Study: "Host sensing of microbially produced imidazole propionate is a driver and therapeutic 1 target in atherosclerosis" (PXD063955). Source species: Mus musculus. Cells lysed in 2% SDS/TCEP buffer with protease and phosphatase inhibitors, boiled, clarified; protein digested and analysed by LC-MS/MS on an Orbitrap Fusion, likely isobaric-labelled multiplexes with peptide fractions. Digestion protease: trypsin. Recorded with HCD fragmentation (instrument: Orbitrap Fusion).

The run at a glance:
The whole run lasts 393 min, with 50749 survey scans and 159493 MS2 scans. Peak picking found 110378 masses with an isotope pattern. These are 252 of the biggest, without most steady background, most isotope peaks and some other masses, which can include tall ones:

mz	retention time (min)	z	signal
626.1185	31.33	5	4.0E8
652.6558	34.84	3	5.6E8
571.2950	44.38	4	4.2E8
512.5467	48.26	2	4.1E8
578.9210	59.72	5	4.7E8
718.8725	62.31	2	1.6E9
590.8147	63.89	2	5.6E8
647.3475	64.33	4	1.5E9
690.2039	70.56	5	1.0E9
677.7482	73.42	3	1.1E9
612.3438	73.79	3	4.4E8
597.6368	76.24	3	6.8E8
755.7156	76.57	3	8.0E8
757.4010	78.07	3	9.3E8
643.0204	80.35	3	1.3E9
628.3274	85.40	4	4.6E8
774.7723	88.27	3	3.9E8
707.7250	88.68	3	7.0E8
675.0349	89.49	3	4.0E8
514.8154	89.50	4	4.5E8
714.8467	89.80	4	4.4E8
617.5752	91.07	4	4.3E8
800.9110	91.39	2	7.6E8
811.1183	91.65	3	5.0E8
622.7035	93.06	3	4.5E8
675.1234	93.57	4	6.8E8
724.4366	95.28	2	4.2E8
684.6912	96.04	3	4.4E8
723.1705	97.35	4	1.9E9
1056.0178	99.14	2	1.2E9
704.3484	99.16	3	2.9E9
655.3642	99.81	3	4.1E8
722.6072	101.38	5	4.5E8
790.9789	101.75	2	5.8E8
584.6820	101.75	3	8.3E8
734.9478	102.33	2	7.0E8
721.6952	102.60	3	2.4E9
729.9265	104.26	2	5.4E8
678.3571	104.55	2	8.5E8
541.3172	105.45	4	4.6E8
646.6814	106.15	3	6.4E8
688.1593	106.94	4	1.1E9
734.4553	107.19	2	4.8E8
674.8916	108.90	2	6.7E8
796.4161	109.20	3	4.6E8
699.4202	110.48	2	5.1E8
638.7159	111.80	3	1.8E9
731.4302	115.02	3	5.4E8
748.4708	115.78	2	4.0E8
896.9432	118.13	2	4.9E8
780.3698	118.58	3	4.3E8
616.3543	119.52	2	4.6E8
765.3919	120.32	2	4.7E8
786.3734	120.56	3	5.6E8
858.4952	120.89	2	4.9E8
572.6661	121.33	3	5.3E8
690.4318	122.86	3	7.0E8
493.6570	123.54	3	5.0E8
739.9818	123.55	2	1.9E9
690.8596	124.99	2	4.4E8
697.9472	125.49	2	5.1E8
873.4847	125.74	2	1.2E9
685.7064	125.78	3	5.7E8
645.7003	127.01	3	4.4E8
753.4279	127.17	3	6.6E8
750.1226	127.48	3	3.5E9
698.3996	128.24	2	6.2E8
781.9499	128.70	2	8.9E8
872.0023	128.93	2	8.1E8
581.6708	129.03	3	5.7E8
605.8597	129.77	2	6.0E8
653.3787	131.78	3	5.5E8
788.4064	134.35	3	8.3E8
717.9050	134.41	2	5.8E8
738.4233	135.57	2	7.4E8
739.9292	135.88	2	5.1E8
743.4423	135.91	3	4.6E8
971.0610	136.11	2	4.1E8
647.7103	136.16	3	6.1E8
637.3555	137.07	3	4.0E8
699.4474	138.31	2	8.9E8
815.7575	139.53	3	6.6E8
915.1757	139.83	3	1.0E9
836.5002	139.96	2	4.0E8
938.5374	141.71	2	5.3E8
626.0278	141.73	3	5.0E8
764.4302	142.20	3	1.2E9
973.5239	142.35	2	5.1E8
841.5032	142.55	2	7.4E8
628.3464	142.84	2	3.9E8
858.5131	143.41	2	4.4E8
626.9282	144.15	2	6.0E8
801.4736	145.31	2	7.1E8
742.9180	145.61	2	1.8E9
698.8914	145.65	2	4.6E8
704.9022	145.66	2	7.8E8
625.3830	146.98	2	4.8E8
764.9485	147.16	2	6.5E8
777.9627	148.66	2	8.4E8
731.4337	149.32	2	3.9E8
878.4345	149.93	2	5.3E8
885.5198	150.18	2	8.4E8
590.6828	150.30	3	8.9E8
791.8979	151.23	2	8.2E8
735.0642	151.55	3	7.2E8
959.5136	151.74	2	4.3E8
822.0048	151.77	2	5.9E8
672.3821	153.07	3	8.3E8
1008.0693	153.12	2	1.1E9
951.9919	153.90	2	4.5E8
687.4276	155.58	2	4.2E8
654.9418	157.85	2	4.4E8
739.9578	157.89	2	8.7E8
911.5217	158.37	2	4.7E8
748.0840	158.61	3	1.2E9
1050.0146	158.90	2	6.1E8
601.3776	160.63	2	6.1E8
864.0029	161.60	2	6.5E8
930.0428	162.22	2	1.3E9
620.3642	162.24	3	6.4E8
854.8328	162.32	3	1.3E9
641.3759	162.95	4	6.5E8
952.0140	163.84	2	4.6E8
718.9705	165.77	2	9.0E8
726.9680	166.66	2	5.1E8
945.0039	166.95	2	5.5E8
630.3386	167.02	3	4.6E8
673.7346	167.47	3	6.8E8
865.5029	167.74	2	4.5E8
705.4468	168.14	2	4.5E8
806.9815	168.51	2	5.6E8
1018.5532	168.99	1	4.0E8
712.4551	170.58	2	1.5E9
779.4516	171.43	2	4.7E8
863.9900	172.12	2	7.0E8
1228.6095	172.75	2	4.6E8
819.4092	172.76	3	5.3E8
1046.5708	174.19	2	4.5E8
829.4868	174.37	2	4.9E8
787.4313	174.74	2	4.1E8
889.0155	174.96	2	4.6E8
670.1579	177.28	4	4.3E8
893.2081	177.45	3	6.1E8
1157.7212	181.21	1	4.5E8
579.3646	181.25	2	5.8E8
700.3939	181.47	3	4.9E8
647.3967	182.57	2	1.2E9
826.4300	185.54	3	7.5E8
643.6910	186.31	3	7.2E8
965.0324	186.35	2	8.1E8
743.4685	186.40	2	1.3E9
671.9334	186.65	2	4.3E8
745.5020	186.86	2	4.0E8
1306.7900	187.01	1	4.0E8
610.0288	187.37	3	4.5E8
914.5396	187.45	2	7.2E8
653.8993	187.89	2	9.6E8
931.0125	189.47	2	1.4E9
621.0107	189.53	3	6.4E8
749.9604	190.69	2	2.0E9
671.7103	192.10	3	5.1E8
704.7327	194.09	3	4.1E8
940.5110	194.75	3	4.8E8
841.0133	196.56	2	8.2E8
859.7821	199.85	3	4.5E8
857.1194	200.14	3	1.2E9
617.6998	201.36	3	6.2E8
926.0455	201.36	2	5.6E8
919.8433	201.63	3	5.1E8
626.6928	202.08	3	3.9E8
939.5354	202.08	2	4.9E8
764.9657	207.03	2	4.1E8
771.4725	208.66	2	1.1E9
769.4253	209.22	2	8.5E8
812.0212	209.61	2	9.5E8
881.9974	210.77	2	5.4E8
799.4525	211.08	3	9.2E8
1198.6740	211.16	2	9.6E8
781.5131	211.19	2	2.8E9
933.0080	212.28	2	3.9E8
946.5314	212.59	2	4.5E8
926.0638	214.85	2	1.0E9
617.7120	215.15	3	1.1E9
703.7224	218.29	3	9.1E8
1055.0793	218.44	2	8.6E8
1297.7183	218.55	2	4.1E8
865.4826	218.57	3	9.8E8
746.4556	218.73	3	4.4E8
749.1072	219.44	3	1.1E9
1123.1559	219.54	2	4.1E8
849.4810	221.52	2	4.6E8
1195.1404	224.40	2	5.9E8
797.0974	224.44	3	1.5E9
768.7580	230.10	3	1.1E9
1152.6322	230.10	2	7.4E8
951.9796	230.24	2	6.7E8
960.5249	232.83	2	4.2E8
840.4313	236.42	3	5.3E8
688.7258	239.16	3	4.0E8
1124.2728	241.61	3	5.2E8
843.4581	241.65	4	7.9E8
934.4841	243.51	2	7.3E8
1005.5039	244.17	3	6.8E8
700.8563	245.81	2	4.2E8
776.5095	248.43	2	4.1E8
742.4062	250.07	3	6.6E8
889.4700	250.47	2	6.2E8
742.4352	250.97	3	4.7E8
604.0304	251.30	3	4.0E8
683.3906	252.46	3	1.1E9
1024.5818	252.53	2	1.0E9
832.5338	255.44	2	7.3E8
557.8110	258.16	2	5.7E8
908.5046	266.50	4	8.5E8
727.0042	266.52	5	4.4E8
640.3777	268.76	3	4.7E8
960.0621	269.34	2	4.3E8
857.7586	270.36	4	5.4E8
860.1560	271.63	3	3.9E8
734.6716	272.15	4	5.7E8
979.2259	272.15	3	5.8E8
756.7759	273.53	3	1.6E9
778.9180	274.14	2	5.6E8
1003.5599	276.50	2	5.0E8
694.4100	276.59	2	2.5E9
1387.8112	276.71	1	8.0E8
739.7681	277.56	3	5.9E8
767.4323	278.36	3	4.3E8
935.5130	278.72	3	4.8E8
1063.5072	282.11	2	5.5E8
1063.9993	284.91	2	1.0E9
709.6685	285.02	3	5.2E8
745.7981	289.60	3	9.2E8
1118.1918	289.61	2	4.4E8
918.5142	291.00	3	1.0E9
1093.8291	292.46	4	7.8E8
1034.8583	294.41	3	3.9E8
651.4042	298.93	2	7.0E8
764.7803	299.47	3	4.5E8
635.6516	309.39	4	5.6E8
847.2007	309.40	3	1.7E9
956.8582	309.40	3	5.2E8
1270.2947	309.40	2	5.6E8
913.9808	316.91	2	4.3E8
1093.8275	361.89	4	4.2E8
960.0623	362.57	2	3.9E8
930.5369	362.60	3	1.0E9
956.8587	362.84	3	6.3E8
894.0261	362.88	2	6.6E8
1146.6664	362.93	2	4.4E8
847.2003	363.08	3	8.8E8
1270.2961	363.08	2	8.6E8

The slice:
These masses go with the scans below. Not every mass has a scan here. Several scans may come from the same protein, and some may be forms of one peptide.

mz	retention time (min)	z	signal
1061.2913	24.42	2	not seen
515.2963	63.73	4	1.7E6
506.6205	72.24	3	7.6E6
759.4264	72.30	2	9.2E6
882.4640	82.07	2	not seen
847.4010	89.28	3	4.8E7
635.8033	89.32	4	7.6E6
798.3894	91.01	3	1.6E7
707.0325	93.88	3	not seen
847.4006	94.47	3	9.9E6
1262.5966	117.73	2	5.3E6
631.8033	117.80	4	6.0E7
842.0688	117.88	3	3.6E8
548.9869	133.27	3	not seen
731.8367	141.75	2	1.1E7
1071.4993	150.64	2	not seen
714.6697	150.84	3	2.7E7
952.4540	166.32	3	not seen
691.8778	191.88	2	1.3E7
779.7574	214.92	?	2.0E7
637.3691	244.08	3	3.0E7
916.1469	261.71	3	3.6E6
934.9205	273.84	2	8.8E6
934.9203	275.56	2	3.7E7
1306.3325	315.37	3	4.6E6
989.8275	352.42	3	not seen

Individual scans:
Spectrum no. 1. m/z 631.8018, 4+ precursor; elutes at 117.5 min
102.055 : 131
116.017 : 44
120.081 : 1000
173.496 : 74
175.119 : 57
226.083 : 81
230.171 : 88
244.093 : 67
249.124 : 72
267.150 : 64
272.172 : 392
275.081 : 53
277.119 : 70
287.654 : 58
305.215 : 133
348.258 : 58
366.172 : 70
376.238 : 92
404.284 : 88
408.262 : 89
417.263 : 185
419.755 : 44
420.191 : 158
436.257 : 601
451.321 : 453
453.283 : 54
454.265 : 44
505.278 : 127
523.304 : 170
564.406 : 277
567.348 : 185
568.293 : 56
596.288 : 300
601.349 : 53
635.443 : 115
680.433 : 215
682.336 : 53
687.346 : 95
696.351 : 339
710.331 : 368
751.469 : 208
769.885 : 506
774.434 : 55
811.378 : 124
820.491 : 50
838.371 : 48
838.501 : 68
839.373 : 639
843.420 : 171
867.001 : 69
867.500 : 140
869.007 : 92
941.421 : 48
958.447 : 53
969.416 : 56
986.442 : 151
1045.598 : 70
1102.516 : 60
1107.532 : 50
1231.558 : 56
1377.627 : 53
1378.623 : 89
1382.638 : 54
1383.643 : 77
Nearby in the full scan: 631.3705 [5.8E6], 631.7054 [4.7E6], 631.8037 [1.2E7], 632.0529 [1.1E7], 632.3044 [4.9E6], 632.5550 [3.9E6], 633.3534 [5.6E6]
Ranked matches:
- (+304.21)-MC(+57.02)NEFFEGC(+57.02)PDK(+304.21)EPR	99%
Assigned peaks: 102.055 [immonium E]; 120.081 [immonium F]; 175.119 [y1]; 226.083 [internal-NE-H2O]; 244.093 [internal-NE]; 249.124 [internal-EF-CO]; 272.172 [y2]; 275.081 [internal-C(+57.02)N]; 277.119 [internal-EF]; 305.215 [whole tag]; 408.262 [a1]; 417.263 [y4++]; 436.257 [b1]; 523.304 [y6++]; 568.293 [a2]; 596.288 [b2]; 682.336 [a3]; 687.346 [y9-H2O++]; 696.351 [y9++]; 710.331 [b3]; 769.885 [y10++]; 774.434 [internal-PDK(+304.21)E]; 811.378 [a4]; 839.373 [b4]; 843.420 [y11++]; 958.447 [a5]; 969.416 [b5-NH3]; 986.442 [b5]; 1045.598 [y6]

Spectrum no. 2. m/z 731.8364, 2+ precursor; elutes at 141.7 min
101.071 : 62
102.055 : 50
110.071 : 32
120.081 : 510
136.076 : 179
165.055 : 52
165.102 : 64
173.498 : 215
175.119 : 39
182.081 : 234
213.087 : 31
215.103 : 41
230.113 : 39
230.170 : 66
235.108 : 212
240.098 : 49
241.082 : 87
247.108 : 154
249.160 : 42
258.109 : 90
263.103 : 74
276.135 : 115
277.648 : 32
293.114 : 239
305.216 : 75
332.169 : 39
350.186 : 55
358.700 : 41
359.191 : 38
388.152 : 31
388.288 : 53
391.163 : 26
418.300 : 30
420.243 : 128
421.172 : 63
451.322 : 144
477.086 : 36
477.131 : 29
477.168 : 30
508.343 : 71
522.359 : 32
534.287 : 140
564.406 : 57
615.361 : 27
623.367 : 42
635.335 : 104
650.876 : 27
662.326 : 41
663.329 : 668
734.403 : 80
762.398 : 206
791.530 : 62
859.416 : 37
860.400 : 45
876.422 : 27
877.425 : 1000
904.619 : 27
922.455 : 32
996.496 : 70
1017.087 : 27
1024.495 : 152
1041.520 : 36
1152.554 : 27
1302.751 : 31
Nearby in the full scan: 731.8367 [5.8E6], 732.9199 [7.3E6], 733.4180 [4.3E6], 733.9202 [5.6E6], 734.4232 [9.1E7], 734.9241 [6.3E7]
Ranked matches:
- (+304.21)-DNEVDFQEY	99%
Assigned peaks: 101.071 [immonium Q]; 102.055 [immonium E]; 120.081 [immonium F]; 136.076 [immonium Y]; 182.081 [y1]; 215.103 [internal-VD]; 230.113 [internal-QE-CO]; 235.108 [internal-DF-CO]; 240.098 [internal-QE-H2O]; 258.109 [internal-QE]; 263.103 [internal-DF]; 276.135 [internal-FQ]; 293.114 [y2-H2O]; 305.216 [whole tag]; 391.163 [internal-DFQ]; 420.243 [b1]; 421.172 [y3-H2O]; 534.287 [b2]; 635.335 [a3]; 663.329 [b3]; 734.403 [a4]; 762.398 [b4]; 859.416 [b5-H2O]; 860.400 [b5-NH3]; 877.425 [b5]; 996.496 [a6]; 1024.495 [b6]; 1152.554 [b7]

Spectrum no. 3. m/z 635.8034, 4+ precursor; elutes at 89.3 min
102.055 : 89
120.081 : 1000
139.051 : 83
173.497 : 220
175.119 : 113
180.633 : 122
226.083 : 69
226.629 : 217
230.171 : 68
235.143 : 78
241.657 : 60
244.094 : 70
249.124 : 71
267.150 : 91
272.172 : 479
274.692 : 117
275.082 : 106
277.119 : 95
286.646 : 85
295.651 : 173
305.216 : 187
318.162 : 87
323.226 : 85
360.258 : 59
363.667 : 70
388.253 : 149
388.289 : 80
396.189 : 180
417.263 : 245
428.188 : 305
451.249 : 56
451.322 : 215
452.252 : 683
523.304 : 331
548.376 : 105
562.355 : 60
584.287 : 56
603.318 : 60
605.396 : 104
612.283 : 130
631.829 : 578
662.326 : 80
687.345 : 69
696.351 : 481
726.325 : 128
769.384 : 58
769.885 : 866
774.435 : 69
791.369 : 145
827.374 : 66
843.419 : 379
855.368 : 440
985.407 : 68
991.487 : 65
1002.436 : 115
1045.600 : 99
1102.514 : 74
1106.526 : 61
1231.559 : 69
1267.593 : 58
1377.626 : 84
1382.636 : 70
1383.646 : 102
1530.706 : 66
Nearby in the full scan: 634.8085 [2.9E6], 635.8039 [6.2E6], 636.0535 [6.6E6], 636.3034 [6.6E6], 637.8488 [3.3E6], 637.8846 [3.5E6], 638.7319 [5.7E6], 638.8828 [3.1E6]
Against scan 1, this peptide measures about 16.01 Da heavier. The peaks in common include scan 1's y1, y2, y4++, y6, y6++, y9++, y10++ and y11++. Shifted by that mass: that scan's b1 to 452.252, b2 to 612.283, b3 to 726.325, b4 to 855.368, b5 to 1002.436.
Ranked matches:
- (+304.21)-M(+15.99)C(+57.02)NEFFEGC(+57.02)PDK(+304.21)EPR	99%
Assigned peaks: 102.055 [immonium E]; 120.081 [immonium F]; 175.119 [y1]; 226.083 [internal-NE-H2O]; 244.094 [internal-NE]; 249.124 [internal-EF-CO]; 272.172 [y2]; 275.082 [internal-C(+57.02)N]; 277.119 [internal-EF]; 305.216 [whole tag]; 417.263 [y4++]; 452.252 [b1]; 523.304 [y6++]; 562.355 [internal-K(+304.21)E]; 584.287 [a2]; 603.318 [y7++]; 612.283 [b2]; 631.829 [y8++]; 662.326 [b3-CH4SO]; 687.345 [y9-H2O++]; 696.351 [y9++]; 726.325 [b3]; 769.885 [y10++]; 774.435 [internal-PDK(+304.21)E]; 791.369 [b4-CH4SO]; 827.374 [a4]; 843.419 [y11++]; 855.368 [b4]; 985.407 [b5-NH3]; 1002.436 [b5]; 1045.600 [y6]

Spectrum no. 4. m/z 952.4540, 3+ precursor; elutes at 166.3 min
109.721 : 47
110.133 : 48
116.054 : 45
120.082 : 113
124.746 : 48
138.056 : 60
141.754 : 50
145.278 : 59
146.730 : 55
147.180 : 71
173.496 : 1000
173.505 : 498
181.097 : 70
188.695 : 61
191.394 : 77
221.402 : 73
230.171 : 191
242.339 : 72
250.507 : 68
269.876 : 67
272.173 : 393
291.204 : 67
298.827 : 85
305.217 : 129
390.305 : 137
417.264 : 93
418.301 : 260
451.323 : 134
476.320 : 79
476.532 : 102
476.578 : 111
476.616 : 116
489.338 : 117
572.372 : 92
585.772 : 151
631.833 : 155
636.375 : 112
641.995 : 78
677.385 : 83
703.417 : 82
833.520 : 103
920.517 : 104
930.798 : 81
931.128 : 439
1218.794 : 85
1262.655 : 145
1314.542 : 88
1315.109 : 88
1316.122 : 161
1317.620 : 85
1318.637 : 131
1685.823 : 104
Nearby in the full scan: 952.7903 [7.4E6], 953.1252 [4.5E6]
Against scan 3, this peptide measures about 315.16 Da heavier. Recurring here: that scan's y2, y4++ and y8++.
Ranked matches:
- (+304.21)-IAM(+15.99)MC(+57.02)NEFFEGC(+57.02)PDK(+304.21)EPR	85%
- something unlisted	15%
Assigned peaks: 120.082 [immonium F]; 272.173 [y2]; 305.217 [whole tag]; 390.305 [a1]; 417.264 [y4++]; 418.301 [b1]; 489.338 [b2]; 572.372 [b3-CH4SO]; 631.833 [y8++]; 636.375 [b3]; 677.385 [internal-DK(+304.21)E]; 703.417 [b4-CH4SO]; 833.520 [y4]; 931.128 [precursor-CH4SO+++]; 1262.655 [y8]; 1685.823 [y11]

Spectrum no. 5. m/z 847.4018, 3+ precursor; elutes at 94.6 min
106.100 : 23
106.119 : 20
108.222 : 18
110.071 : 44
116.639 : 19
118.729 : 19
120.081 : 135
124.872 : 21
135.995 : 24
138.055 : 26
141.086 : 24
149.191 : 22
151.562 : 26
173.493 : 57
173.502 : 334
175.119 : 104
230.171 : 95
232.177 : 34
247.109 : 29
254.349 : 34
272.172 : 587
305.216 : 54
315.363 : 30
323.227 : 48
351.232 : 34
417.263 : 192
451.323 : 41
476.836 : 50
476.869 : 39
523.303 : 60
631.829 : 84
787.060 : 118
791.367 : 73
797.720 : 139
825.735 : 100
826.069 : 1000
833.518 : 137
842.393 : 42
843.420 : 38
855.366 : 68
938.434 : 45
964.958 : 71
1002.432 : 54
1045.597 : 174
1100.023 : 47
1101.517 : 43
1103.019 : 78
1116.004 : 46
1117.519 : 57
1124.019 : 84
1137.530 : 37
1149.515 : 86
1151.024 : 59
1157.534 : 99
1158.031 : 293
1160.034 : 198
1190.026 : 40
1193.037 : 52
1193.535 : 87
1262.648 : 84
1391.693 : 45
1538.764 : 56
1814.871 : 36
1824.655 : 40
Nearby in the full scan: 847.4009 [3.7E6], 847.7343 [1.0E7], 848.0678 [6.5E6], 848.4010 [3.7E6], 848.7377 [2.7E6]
The same neutral mass as scan 3, at another charge, but 5 min later. Shared peaks include scan 3's b5, y1, y2, y4++, y6, y6++, y8++ and y11++.
Ranked matches:
- (+304.21)-M(+15.99)C(+57.02)NEFFEGC(+57.02)PDK(+304.21)EPR	99%
Assigned peaks: 120.081 [immonium F]; 175.119 [y1]; 272.172 [y2]; 305.216 [whole tag]; 417.263 [y4++]; 523.303 [y6++]; 631.829 [y8++]; 791.367 [b4-CH4SO]; 826.069 [precursor-CH4SO+++]; 833.518 [y4]; 843.420 [y11++]; 855.366 [b4]; 938.434 [b5-CH4SO]; 964.958 [y13++]; 1002.432 [b5]; 1045.597 [y6]; 1149.515 [b6]; 1262.648 [y8]; 1391.693 [y9]; 1538.764 [y10]; 1814.871 [y12]

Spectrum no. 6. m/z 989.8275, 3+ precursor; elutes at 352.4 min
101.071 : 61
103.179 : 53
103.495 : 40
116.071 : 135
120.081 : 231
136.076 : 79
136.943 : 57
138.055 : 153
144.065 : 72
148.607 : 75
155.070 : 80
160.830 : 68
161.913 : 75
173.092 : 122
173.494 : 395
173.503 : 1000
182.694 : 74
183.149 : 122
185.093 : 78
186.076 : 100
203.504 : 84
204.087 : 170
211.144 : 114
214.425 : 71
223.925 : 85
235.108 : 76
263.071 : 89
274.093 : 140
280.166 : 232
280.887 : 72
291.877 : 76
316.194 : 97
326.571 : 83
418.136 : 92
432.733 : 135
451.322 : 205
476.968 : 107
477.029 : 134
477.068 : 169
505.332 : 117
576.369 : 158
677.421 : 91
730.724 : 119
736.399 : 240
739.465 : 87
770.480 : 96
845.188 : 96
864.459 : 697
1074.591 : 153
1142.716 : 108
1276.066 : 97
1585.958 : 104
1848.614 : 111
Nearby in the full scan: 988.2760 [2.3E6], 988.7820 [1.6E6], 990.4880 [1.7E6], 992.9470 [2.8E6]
Ranked matches:
- (+304.21)-SLAC(+57.02)QPISFAGFGAEQEDLEGLGLGP	90%
Assigned peaks: 101.071 [immonium Q]; 116.071 [y1]; 120.081 [immonium F]; 173.092 [y2]; 505.332 [b2]; 576.369 [b3]; 736.399 [b4]; 864.459 [b5]; 1074.591 [b7]

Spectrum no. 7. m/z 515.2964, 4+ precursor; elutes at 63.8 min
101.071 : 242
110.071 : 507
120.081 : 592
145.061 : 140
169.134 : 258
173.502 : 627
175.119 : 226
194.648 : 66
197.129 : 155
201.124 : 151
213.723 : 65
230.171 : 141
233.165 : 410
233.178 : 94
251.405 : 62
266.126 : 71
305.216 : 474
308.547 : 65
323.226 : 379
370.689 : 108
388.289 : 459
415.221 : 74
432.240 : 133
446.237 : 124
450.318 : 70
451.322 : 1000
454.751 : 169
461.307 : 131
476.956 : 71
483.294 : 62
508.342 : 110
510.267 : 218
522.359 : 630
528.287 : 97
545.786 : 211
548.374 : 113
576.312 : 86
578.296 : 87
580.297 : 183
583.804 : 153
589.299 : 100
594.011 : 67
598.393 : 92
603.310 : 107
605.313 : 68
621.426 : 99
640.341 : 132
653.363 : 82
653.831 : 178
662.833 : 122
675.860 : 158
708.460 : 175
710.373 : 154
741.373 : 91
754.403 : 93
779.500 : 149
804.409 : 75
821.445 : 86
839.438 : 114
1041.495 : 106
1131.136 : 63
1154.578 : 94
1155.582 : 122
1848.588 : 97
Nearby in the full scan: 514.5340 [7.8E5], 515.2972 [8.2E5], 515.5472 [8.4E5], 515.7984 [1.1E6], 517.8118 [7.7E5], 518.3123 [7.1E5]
Ranked matches:
- (+304.21)-LFGGSFTHQASVAK(+304.21)	90%
Assigned peaks: 101.071 [immonium Q]; 110.071 [immonium H]; 120.081 [immonium F]; 305.216 [whole tag]; 451.322 [y1]; 522.359 [y2]; 576.312 [b8++]; 621.426 [y3]; 640.341 [b9++]; 675.860 [b10++]; 708.460 [y4]; 710.373 [b11-H2O++]; 779.500 [y5]

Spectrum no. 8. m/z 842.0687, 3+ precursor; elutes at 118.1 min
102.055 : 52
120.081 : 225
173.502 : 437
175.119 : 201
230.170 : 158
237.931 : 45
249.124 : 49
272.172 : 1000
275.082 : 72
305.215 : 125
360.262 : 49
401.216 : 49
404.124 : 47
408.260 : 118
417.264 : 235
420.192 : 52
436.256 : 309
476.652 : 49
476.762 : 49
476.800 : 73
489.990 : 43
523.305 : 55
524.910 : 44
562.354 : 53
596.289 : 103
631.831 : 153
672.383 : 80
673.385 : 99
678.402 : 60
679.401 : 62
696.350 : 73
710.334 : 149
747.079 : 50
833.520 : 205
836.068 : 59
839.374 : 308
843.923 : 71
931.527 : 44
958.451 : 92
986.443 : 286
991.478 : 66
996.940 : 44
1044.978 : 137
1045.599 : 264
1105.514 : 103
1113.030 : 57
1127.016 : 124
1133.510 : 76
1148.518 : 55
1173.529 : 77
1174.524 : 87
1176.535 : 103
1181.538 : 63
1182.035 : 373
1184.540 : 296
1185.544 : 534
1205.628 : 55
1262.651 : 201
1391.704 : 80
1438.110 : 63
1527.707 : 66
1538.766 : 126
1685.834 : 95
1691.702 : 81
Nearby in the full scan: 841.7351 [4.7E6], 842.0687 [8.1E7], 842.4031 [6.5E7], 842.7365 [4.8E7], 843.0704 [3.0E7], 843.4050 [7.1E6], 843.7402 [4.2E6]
The same neutral mass as scan 1, in a different charge state. Recurring here: that scan's b4, b5, y1, y2, y4++, y6, y6++ and y9++.
Ranked matches:
- (+304.21)-MC(+57.02)NEFFEGC(+57.02)PDK(+304.21)EPR	99%
Assigned peaks: 102.055 [immonium E]; 120.081 [immonium F]; 175.119 [y1]; 272.172 [y2]; 275.082 [internal-C(+57.02)N]; 305.215 [whole tag]; 401.216 [y3]; 404.124 [internal-C(+57.02)NE]; 408.260 [a1]; 417.264 [y4++]; 436.256 [b1]; 523.305 [y6++]; 562.354 [internal-K(+304.21)E]; 596.289 [b2]; 631.831 [y8++]; 696.350 [y9++]; 710.334 [b3]; 833.520 [y4]; 836.068 [precursor-H2O+++]; 839.374 [b4]; 931.527 [y5-NH3]; 958.451 [a5]; 986.443 [b5]; 1044.978 [y14++]; 1045.599 [y6]; 1105.514 [a6]; 1127.016 [b13++]; 1133.510 [b6]; 1205.628 [y7]; 1262.651 [y8]; 1391.704 [y9]; 1538.766 [y10]; 1685.834 [y11]; 1691.702 [b11]

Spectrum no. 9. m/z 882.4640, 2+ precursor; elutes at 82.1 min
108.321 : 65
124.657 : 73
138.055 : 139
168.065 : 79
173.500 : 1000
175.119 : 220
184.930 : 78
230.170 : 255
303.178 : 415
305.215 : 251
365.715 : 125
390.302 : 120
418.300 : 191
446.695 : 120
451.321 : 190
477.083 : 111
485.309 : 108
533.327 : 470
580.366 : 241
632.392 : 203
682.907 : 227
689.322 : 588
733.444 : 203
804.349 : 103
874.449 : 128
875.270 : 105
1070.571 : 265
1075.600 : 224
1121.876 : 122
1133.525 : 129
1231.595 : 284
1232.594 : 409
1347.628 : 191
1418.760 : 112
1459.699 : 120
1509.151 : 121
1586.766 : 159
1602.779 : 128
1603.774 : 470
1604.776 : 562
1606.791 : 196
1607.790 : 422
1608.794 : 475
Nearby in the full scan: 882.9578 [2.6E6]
Ranked matches:
- (+304.21)-LDVTVQDQEEQR	90%
Assigned peaks: 175.119 [y1]; 303.178 [y2]; 305.215 [whole tag]; 390.302 [a1]; 418.300 [b1]; 533.327 [b2]; 632.392 [b3]; 689.322 [y5]; 733.444 [b4]; 804.349 [y6]; 1075.600 [b7]; 1231.595 [y10]; 1232.594 [y10 M+1]

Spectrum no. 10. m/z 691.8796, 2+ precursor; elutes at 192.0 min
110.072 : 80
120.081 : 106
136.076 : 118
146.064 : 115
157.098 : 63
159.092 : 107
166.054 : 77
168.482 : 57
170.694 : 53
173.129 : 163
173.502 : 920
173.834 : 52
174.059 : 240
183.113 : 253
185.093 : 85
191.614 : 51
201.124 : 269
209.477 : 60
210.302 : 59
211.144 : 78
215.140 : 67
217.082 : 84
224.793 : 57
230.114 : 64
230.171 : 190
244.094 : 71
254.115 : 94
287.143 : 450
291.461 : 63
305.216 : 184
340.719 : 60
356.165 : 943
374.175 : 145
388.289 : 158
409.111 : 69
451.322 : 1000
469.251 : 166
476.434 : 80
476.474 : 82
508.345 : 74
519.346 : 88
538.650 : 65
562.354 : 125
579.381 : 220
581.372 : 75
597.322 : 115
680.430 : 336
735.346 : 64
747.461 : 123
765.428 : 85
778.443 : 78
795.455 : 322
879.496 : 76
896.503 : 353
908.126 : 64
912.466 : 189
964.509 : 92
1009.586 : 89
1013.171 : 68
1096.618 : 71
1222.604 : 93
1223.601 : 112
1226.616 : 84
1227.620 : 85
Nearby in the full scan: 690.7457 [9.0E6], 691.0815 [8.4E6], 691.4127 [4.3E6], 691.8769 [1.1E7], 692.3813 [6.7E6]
Ranked matches:
- (+42.01)-MISLTDTQK(+304.21)	99%
Assigned peaks: 146.064 [a1]; 173.129 [internal-IS-CO]; 174.059 [b1]; 183.113 [internal-IS-H2O]; 201.124 [internal-IS]; 215.140 [internal-LT]; 217.082 [internal-TD]; 230.114 [internal-TQ]; 287.143 [b2]; 305.216 [whole tag]; 356.165 [b3-H2O]; 374.175 [b3]; 451.322 [y1]; 469.251 [b4-H2O]; 562.354 [y2-NH3]; 579.381 [y2]; 680.430 [y3]; 795.455 [y4]; 896.503 [y5]; 1009.586 [y6]; 1096.618 [y7]

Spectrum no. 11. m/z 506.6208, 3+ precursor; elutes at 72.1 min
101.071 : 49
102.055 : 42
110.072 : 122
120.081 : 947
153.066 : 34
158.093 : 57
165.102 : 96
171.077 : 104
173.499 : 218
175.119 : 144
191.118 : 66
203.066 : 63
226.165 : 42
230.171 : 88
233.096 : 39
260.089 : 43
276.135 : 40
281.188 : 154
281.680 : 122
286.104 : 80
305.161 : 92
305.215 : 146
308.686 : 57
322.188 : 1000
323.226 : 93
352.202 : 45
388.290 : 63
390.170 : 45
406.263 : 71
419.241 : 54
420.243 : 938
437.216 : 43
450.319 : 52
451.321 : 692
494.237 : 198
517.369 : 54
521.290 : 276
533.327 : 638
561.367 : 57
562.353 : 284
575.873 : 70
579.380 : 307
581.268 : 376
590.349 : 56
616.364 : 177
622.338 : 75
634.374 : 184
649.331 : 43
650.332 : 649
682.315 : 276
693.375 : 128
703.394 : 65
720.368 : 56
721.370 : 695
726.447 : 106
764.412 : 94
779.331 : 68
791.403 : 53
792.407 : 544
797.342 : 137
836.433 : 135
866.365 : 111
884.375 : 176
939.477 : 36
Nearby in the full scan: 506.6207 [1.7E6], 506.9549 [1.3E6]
Ranked matches:
- (+304.21)-TDEAAFQK(+304.21)	99%
Assigned peaks: 101.071 [immonium Q]; 102.055 [immonium E]; 120.081 [immonium F]; 226.165 [y1++]; 276.135 [internal-FQ]; 281.680 [y2-NH3++]; 305.215 [whole tag]; 406.263 [b1]; 451.321 [y1]; 521.290 [b2]; 561.367 [y2-H2O]; 562.353 [y2-NH3]; 579.380 [y2]; 622.338 [a3]; 650.332 [b3]; 693.375 [a4]; 721.370 [b4]; 726.447 [y3]; 764.412 [a5]; 792.407 [b5]; 939.477 [b6]
Likely also present: (+304.21)-DITSDTSGDFR [z=3] - 175.119 [y1]; 322.188 [y2]; 437.216 [y3]; 494.237 [y4]; 533.327 [b2]; 581.268 [y5]; 634.374 [b3]; 682.315 [y6]; 797.342 [y7]; 836.433 [b5]; 884.375 [y8]

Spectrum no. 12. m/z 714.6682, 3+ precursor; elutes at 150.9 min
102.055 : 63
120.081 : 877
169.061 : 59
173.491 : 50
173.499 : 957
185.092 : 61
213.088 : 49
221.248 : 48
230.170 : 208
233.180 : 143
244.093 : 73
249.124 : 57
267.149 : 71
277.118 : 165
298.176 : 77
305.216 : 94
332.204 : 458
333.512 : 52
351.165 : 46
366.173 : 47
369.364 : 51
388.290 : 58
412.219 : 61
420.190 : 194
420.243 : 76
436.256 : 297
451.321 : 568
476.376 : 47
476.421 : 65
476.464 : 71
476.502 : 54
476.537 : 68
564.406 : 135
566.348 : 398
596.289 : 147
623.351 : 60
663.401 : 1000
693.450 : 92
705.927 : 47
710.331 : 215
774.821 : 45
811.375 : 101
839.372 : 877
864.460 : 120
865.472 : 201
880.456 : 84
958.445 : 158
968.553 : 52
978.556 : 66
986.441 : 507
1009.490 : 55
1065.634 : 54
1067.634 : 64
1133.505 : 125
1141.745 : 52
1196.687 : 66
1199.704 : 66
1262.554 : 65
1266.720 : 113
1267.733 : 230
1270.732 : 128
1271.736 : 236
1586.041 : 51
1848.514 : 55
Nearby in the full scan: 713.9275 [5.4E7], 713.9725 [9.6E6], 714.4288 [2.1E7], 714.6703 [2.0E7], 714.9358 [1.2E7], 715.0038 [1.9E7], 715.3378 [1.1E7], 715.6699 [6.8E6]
Compared with scan 1, this peptide measures about 382.20 Da lighter. Shared peaks include scan 1's b1, b2, b3, b4 and b5. Shifted by that mass, divided by the ion's charge: that scan's y6 to 663.401 (y3 here), y6++ to 332.204 (y3++ here).
Ranked matches:
- (+304.21)-MC(+57.02)NEFFEGC(+57.02)PDK(+304.21)	99%
Assigned peaks: 102.055 [immonium E]; 120.081 [immonium F]; 185.092 [internal-PD-CO]; 213.088 [internal-PD]; 244.093 [internal-NE]; 249.124 [internal-EF-CO]; 277.118 [internal-EF]; 305.216 [whole tag]; 332.204 [y3++]; 412.219 [y4++]; 436.256 [b1]; 451.321 [y1]; 566.348 [y2]; 596.289 [b2]; 663.401 [y3]; 710.331 [b3]; 811.375 [a4]; 839.372 [b4]; 880.456 [y5]; 958.445 [a5]; 986.441 [b5]; 1009.490 [y6]; 1133.505 [b6]; 1262.554 [b7]

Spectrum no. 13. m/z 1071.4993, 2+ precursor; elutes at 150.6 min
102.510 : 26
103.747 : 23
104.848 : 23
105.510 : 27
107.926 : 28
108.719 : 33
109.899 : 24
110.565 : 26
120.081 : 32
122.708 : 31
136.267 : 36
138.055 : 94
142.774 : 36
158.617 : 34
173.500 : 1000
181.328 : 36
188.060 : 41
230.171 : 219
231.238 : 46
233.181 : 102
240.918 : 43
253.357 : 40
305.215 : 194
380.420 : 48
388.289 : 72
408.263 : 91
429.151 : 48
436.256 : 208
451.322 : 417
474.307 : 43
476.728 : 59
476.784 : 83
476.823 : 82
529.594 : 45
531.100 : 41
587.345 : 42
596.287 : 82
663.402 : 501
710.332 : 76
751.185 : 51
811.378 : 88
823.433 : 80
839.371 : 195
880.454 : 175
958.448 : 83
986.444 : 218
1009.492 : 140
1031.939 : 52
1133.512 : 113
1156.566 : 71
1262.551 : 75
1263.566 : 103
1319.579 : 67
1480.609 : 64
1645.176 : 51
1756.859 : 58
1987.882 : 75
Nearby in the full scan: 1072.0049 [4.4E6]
The same neutral mass as scan 12, at another charge and at about the same time. Recurring here: that scan's b4, b5, b6, b7, y1, y3, y5 and y6.
Ranked matches:
- (+304.21)-MC(+57.02)NEFFEGC(+57.02)PDK(+304.21)	99%
Assigned peaks: 120.081 [immonium F]; 305.215 [whole tag]; 408.263 [a1]; 436.256 [b1]; 451.322 [y1]; 596.287 [b2]; 663.402 [y3]; 710.332 [b3]; 811.378 [a4]; 823.433 [y4]; 839.371 [b4]; 880.454 [y5]; 958.448 [a5]; 986.444 [b5]; 1009.492 [y6]; 1133.512 [b6]; 1156.566 [y7]; 1262.551 [b7]; 1319.579 [b8]

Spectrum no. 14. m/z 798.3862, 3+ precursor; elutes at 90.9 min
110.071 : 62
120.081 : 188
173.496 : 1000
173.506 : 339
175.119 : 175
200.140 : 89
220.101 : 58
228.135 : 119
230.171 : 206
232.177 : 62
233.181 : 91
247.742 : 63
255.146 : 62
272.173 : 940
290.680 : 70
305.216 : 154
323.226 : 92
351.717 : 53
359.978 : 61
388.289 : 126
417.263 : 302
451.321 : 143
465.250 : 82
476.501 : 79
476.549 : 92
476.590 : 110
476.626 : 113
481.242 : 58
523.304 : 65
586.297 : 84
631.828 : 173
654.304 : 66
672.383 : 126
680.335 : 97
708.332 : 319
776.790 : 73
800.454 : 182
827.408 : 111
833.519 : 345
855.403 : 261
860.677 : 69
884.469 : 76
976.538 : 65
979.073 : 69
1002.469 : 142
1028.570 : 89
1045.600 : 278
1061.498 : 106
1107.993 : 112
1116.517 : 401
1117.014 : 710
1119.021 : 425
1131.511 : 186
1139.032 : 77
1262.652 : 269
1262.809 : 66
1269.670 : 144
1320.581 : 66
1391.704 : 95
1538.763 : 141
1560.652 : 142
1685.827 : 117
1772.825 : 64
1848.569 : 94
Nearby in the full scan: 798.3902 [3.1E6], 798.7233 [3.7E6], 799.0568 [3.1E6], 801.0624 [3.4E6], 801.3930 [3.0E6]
Compared with scan 1, this peptide measures about 131.04 Da lighter. Recurring here: that scan's y1, y2, y4++, y6 and y6++. Moved by the same mass: that scan's b2 to 465.250 (b1 here), b4 to 708.332 (b3 here), b5 to 855.403 (b4 here).
Ranked matches:
- (+304.21)-C(+57.02)NEFFEGC(+57.02)PDK(+304.21)EPR	99%
Assigned peaks: 120.081 [immonium F]; 175.119 [y1]; 255.146 [y2-NH3]; 272.173 [y2]; 305.216 [whole tag]; 417.263 [y4++]; 465.250 [b1]; 523.304 [y6++]; 631.828 [y8++]; 680.335 [a3]; 708.332 [b3]; 827.408 [a4]; 833.519 [y4]; 855.403 [b4]; 1002.469 [b5]; 1028.570 [y6-NH3]; 1045.600 [y6]; 1061.498 [b12++]; 1131.511 [b6]; 1262.652 [y8]; 1391.704 [y9]; 1538.763 [y10]; 1560.652 [b10]; 1685.827 [y11]

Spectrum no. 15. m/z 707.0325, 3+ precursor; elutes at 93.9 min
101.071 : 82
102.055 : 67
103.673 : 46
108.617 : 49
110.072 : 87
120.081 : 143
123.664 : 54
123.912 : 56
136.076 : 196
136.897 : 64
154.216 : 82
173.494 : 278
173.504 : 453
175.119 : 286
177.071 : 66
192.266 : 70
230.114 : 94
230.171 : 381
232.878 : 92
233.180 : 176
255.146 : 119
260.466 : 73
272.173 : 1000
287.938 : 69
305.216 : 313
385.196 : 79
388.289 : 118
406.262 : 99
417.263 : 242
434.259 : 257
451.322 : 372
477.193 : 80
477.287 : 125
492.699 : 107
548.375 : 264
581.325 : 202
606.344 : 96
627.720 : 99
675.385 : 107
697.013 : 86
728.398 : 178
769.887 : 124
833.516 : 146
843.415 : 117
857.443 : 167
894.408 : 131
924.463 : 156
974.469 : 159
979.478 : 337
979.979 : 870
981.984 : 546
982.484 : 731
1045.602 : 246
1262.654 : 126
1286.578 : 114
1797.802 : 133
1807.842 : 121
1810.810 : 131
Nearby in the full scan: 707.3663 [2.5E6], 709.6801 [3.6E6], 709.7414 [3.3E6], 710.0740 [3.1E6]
Relative to scan 14, this peptide measures about 274.06 Da lighter. The peaks in common include that scan's y1, y2, y4, y4++, y6 and y8. Moved by the same mass, divided by the ion's charge: that scan's b5 to 728.398 (b3 here), b6 to 857.443 (b4 here), b10 to 1286.578 (b8 here), b12++ to 924.463 (b10++ here).
Ranked matches:
- (+304.21)-EFFEGC(+57.02)PDK(+304.21)EPR	99%
Assigned peaks: 102.055 [immonium E]; 120.081 [immonium F]; 175.119 [y1]; 255.146 [y2-NH3]; 272.173 [y2]; 305.216 [whole tag]; 406.262 [a1]; 417.263 [y4++]; 434.259 [b1]; 581.325 [b2]; 728.398 [b3]; 769.887 [y10++]; 833.516 [y4]; 843.415 [y11++]; 857.443 [b4]; 924.463 [b10++]; 1045.602 [y6]; 1262.654 [y8]; 1286.578 [b8]

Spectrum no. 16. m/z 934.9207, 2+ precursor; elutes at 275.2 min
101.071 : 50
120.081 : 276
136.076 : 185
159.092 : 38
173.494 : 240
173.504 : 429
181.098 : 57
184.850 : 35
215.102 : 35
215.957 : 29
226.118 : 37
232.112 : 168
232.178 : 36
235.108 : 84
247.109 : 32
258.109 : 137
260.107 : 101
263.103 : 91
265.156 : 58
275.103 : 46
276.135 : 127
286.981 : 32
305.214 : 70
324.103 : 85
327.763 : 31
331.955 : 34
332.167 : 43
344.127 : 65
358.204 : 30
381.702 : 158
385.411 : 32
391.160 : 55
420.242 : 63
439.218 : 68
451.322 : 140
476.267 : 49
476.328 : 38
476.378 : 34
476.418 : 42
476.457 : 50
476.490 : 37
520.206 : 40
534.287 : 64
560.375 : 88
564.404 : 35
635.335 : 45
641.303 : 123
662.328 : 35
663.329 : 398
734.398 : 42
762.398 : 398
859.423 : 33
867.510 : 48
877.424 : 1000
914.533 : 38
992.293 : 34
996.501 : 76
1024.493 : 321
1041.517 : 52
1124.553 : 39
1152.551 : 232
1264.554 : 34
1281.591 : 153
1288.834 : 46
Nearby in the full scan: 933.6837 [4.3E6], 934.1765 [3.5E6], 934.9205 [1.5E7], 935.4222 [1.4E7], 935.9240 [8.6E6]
Relative to scan 2, this peptide measures about 406.17 Da heavier. Recurring here: scan 2's b1, b2, b3, b4, b5, b6 and b7.
Ranked matches:
- (+304.21)-DNEVDFQEYC(+57.02)VF	99%
Assigned peaks: 101.071 [immonium Q]; 120.081 [immonium F]; 136.076 [immonium Y]; 215.102 [internal-VD]; 232.112 [internal-C(+57.02)V-CO]; 235.108 [internal-DF-CO]; 258.109 [internal-QE]; 260.107 [internal-C(+57.02)V]; 263.103 [internal-DF]; 265.156 [y2]; 276.135 [internal-FQ]; 305.214 [whole tag]; 324.103 [internal-YC(+57.02)]; 391.160 [internal-DFQ]; 420.242 [b1]; 520.206 [internal-DFQE]; 534.287 [b2]; 635.335 [a3]; 663.329 [b3]; 734.398 [a4]; 762.398 [b4]; 877.424 [b5]; 996.501 [a6]; 1024.493 [b6]; 1124.553 [a7]; 1152.551 [b7]; 1281.591 [b8]

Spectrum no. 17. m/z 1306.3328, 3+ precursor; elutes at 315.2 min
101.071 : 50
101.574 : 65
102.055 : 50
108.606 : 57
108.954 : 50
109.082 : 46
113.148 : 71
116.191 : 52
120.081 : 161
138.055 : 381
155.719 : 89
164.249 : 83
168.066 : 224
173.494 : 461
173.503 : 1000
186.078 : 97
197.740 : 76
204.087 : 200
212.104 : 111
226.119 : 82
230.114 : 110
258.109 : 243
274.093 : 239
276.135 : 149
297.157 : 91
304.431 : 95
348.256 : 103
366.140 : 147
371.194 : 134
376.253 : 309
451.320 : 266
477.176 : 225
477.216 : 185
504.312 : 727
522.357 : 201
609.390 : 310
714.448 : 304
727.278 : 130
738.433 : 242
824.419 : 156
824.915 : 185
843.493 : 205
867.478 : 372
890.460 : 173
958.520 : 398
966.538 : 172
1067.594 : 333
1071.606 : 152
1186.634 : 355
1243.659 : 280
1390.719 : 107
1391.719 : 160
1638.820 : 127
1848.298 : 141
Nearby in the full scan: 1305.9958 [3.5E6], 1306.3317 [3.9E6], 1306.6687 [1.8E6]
Ranked matches: no peptide assigned
Part of the spectrum fits: (+304.21)-AQPLEDLDGFQELFQTPAGANDSVTVEESAK(+304.21) [z=3] - 451.320 [y1]; 504.312 [b2]; 522.357 [y2]; 609.390 [y3]; 714.448 [b4]; 738.433 [y4]; 843.493 [b5]; 867.478 [y5]; 958.520 [b6]; 966.538 [y6]; 1067.594 [y7]; 1071.606 [b7]; 1186.634 [b8]; 1390.719 [b10]

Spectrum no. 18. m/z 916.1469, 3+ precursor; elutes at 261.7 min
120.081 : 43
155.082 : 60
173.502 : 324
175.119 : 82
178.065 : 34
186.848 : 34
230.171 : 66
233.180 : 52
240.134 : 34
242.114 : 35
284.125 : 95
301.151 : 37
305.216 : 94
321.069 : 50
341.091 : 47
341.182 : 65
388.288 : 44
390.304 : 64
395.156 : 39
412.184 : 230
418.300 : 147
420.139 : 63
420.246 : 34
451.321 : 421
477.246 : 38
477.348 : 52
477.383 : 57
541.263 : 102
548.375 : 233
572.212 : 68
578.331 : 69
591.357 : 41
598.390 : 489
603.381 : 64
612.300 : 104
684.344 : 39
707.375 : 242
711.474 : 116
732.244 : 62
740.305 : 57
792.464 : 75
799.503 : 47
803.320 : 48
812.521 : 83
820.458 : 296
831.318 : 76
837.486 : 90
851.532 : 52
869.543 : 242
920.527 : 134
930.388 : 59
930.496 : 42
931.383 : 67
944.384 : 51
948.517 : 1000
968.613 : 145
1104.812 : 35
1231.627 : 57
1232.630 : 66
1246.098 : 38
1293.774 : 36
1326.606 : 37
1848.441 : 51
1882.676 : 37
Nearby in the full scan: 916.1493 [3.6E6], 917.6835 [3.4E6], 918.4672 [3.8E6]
Ranked matches:
- (+304.21)-LC(+57.02)ELQPGEQC(+57.02)C(+57.02)VVGTLFK(+304.21)	99%
Assigned peaks: 120.081 [immonium F]; 155.082 [internal-PG]; 284.125 [internal-PGE]; 305.216 [whole tag]; 321.069 [internal-C(+57.02)C(+57.02)]; 390.304 [a1]; 412.184 [internal-QPGE]; 418.300 [b1]; 420.139 [internal-C(+57.02)C(+57.02)V]; 451.321 [y1]; 572.212 [internal-PGEQC(+57.02)]; 578.331 [b2]; 598.390 [y2]; 707.375 [b3]; 711.474 [y3]; 732.244 [internal-PGEQC(+57.02)C(+57.02)]; 792.464 [a4]; 812.521 [y4]; 820.458 [b4]; 851.532 [y5-H2O]; 869.543 [y5]; 920.527 [a5]; 948.517 [b5]; 968.613 [y6]; 1231.627 [b8]; 1232.630 [b8 M+1]

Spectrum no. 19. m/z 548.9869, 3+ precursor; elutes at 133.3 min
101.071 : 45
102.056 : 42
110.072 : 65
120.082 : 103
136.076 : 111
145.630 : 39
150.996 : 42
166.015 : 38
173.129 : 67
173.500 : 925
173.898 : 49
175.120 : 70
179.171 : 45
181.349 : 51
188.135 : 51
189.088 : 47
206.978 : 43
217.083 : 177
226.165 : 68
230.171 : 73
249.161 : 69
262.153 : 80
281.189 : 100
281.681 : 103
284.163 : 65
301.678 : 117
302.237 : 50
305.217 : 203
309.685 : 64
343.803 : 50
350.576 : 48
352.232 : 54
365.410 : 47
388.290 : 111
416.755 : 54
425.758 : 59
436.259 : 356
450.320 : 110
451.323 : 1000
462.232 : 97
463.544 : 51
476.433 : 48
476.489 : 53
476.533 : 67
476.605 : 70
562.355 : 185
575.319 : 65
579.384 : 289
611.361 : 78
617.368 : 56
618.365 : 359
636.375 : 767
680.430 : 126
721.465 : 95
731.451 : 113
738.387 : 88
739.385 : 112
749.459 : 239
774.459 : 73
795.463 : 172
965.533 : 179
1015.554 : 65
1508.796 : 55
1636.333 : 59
Relative to scan 10, this peptide measures about 262.19 Da heavier. Shared peaks include scan 10's y1, y2, y3 and y4. Shifted by that mass: scan 10's b1 to 436.259, b3 to 636.375.
Ranked matches:
- (+304.21)-MISLTDTQK(+304.21)	99%
Assigned peaks: 101.071 [immonium Q]; 189.088 [internal-TD-CO]; 217.083 [internal-TD]; 226.165 [y1++]; 281.681 [y2-NH3++]; 305.217 [whole tag]; 436.259 [b1]; 451.323 [y1]; 562.355 [y2-NH3]; 579.384 [y2]; 618.365 [b3-H2O]; 636.375 [b3]; 680.430 [y3]; 721.465 [a4]; 731.451 [b4-H2O]; 749.459 [b4]; 795.463 [y4]; 965.533 [b6]

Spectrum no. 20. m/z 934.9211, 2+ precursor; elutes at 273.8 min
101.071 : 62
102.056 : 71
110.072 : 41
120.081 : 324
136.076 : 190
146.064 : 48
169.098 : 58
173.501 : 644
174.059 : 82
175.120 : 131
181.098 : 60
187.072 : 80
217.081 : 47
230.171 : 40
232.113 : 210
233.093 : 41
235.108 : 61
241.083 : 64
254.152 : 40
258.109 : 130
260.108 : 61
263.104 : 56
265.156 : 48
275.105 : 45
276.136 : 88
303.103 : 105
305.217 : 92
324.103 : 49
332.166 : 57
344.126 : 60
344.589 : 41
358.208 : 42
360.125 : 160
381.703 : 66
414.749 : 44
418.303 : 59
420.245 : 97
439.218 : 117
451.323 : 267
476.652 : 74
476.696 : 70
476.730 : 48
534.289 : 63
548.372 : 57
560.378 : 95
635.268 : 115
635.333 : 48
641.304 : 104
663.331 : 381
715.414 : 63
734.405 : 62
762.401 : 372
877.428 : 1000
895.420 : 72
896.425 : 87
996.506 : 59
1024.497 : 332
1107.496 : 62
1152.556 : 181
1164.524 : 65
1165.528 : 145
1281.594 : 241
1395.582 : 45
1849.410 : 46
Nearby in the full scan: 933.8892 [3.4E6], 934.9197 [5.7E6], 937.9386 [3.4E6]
The same precursor as scan 16. Shared peaks include that scan's b2, b3, b4, b5, b6, b7, b8 and y2.
Ranked matches:
- (+304.21)-DNEVDFQEYC(+57.02)VF	99%
Assigned peaks: 101.071 [immonium Q]; 102.056 [immonium E]; 120.081 [immonium F]; 136.076 [immonium Y]; 232.113 [internal-C(+57.02)V-CO]; 235.108 [internal-DF-CO]; 258.109 [internal-QE]; 260.108 [internal-C(+57.02)V]; 263.104 [internal-DF]; 265.156 [y2]; 276.136 [internal-FQ]; 305.217 [whole tag]; 324.103 [internal-YC(+57.02)]; 420.245 [b1]; 534.289 [b2]; 635.333 [a3]; 663.331 [b3]; 734.405 [a4]; 762.401 [b4]; 877.428 [b5]; 996.506 [a6]; 1024.497 [b6]; 1152.556 [b7]; 1281.594 [b8]

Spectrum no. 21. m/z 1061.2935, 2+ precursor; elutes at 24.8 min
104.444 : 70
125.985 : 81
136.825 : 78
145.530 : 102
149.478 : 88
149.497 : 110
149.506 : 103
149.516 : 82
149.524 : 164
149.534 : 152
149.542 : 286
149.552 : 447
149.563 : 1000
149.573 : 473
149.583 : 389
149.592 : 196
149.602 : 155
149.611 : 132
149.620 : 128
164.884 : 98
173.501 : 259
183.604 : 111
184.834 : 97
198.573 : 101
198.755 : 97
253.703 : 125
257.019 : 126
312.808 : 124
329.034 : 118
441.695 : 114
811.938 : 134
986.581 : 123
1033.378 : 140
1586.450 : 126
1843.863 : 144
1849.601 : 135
Ranked matches: no peptide assigned

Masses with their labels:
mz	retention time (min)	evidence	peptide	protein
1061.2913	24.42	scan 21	unknown	-
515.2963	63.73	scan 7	(+304.21)-LFGGSFTHQASVAK(+304.21)	Tpp1
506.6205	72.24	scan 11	(+304.21)-TDEAAFQK(+304.21)	S100a4
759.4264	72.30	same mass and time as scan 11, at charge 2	(+304.21)-TDEAAFQK(+304.21)	S100a4
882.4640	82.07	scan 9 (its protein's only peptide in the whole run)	(+304.21)-LDVTVQDQEEQR	Etnk1 (rests on one peptide)
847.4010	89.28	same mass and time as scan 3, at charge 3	(+304.21)-M(+15.99)C(+57.02)NEFFEGC(+57.02)PDK(+304.21)EPR	S100a4
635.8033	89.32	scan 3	(+304.21)-M(+15.99)C(+57.02)NEFFEGC(+57.02)PDK(+304.21)EPR	S100a4
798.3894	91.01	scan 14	(+304.21)-C(+57.02)NEFFEGC(+57.02)PDK(+304.21)EPR	S100a4
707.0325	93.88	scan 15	(+304.21)-EFFEGC(+57.02)PDK(+304.21)EPR	S100a4
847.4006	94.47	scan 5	(+304.21)-M(+15.99)C(+57.02)NEFFEGC(+57.02)PDK(+304.21)EPR	S100a4
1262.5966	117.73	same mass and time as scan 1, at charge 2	(+304.21)-MC(+57.02)NEFFEGC(+57.02)PDK(+304.21)EPR	S100a4
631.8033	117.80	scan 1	(+304.21)-MC(+57.02)NEFFEGC(+57.02)PDK(+304.21)EPR	S100a4
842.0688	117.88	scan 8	(+304.21)-MC(+57.02)NEFFEGC(+57.02)PDK(+304.21)EPR	S100a4
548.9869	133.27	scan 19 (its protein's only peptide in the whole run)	(+304.21)-MISLTDTQK(+304.21)	Golt1b (rests on one peptide)
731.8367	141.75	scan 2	(+304.21)-DNEVDFQEY	S100a4
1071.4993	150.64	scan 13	(+304.21)-MC(+57.02)NEFFEGC(+57.02)PDK(+304.21)	S100a4
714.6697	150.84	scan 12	(+304.21)-MC(+57.02)NEFFEGC(+57.02)PDK(+304.21)	S100a4
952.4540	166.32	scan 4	(+304.21)-IAM(+15.99)MC(+57.02)NEFFEGC(+57.02)PDK(+304.21)EPR	S100a4
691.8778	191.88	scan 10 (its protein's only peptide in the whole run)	(+42.01)-MISLTDTQK(+304.21)	Golt1b (rests on one peptide)
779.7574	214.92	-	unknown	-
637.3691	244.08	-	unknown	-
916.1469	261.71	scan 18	(+304.21)-LC(+57.02)ELQPGEQC(+57.02)C(+57.02)VVGTLFK(+304.21)	Pold2
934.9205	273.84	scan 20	(+304.21)-DNEVDFQEYC(+57.02)VF	S100a4
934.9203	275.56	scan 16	(+304.21)-DNEVDFQEYC(+57.02)VF	S100a4
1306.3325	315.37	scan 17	unknown	-
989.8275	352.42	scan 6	(+304.21)-SLAC(+57.02)QPISFAGFGAEQEDLEGLGLGP	Pold2

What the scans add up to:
- Scans 1, 2, 3, 4, 5, 8, 11, 12, 13, 14, 15, 16 and 20: 8 peptides of Protein S100-A4 (S100a4, P07091). These scans cover residues 50-57, 67-78 and 82-99 of its 101 residues.
- Scans 6 and 18: 2 peptides of DNA polymerase delta subunit 2 (Pold2, O35654). These scans cover residues 82-99 and 444-469 of its 469 residues.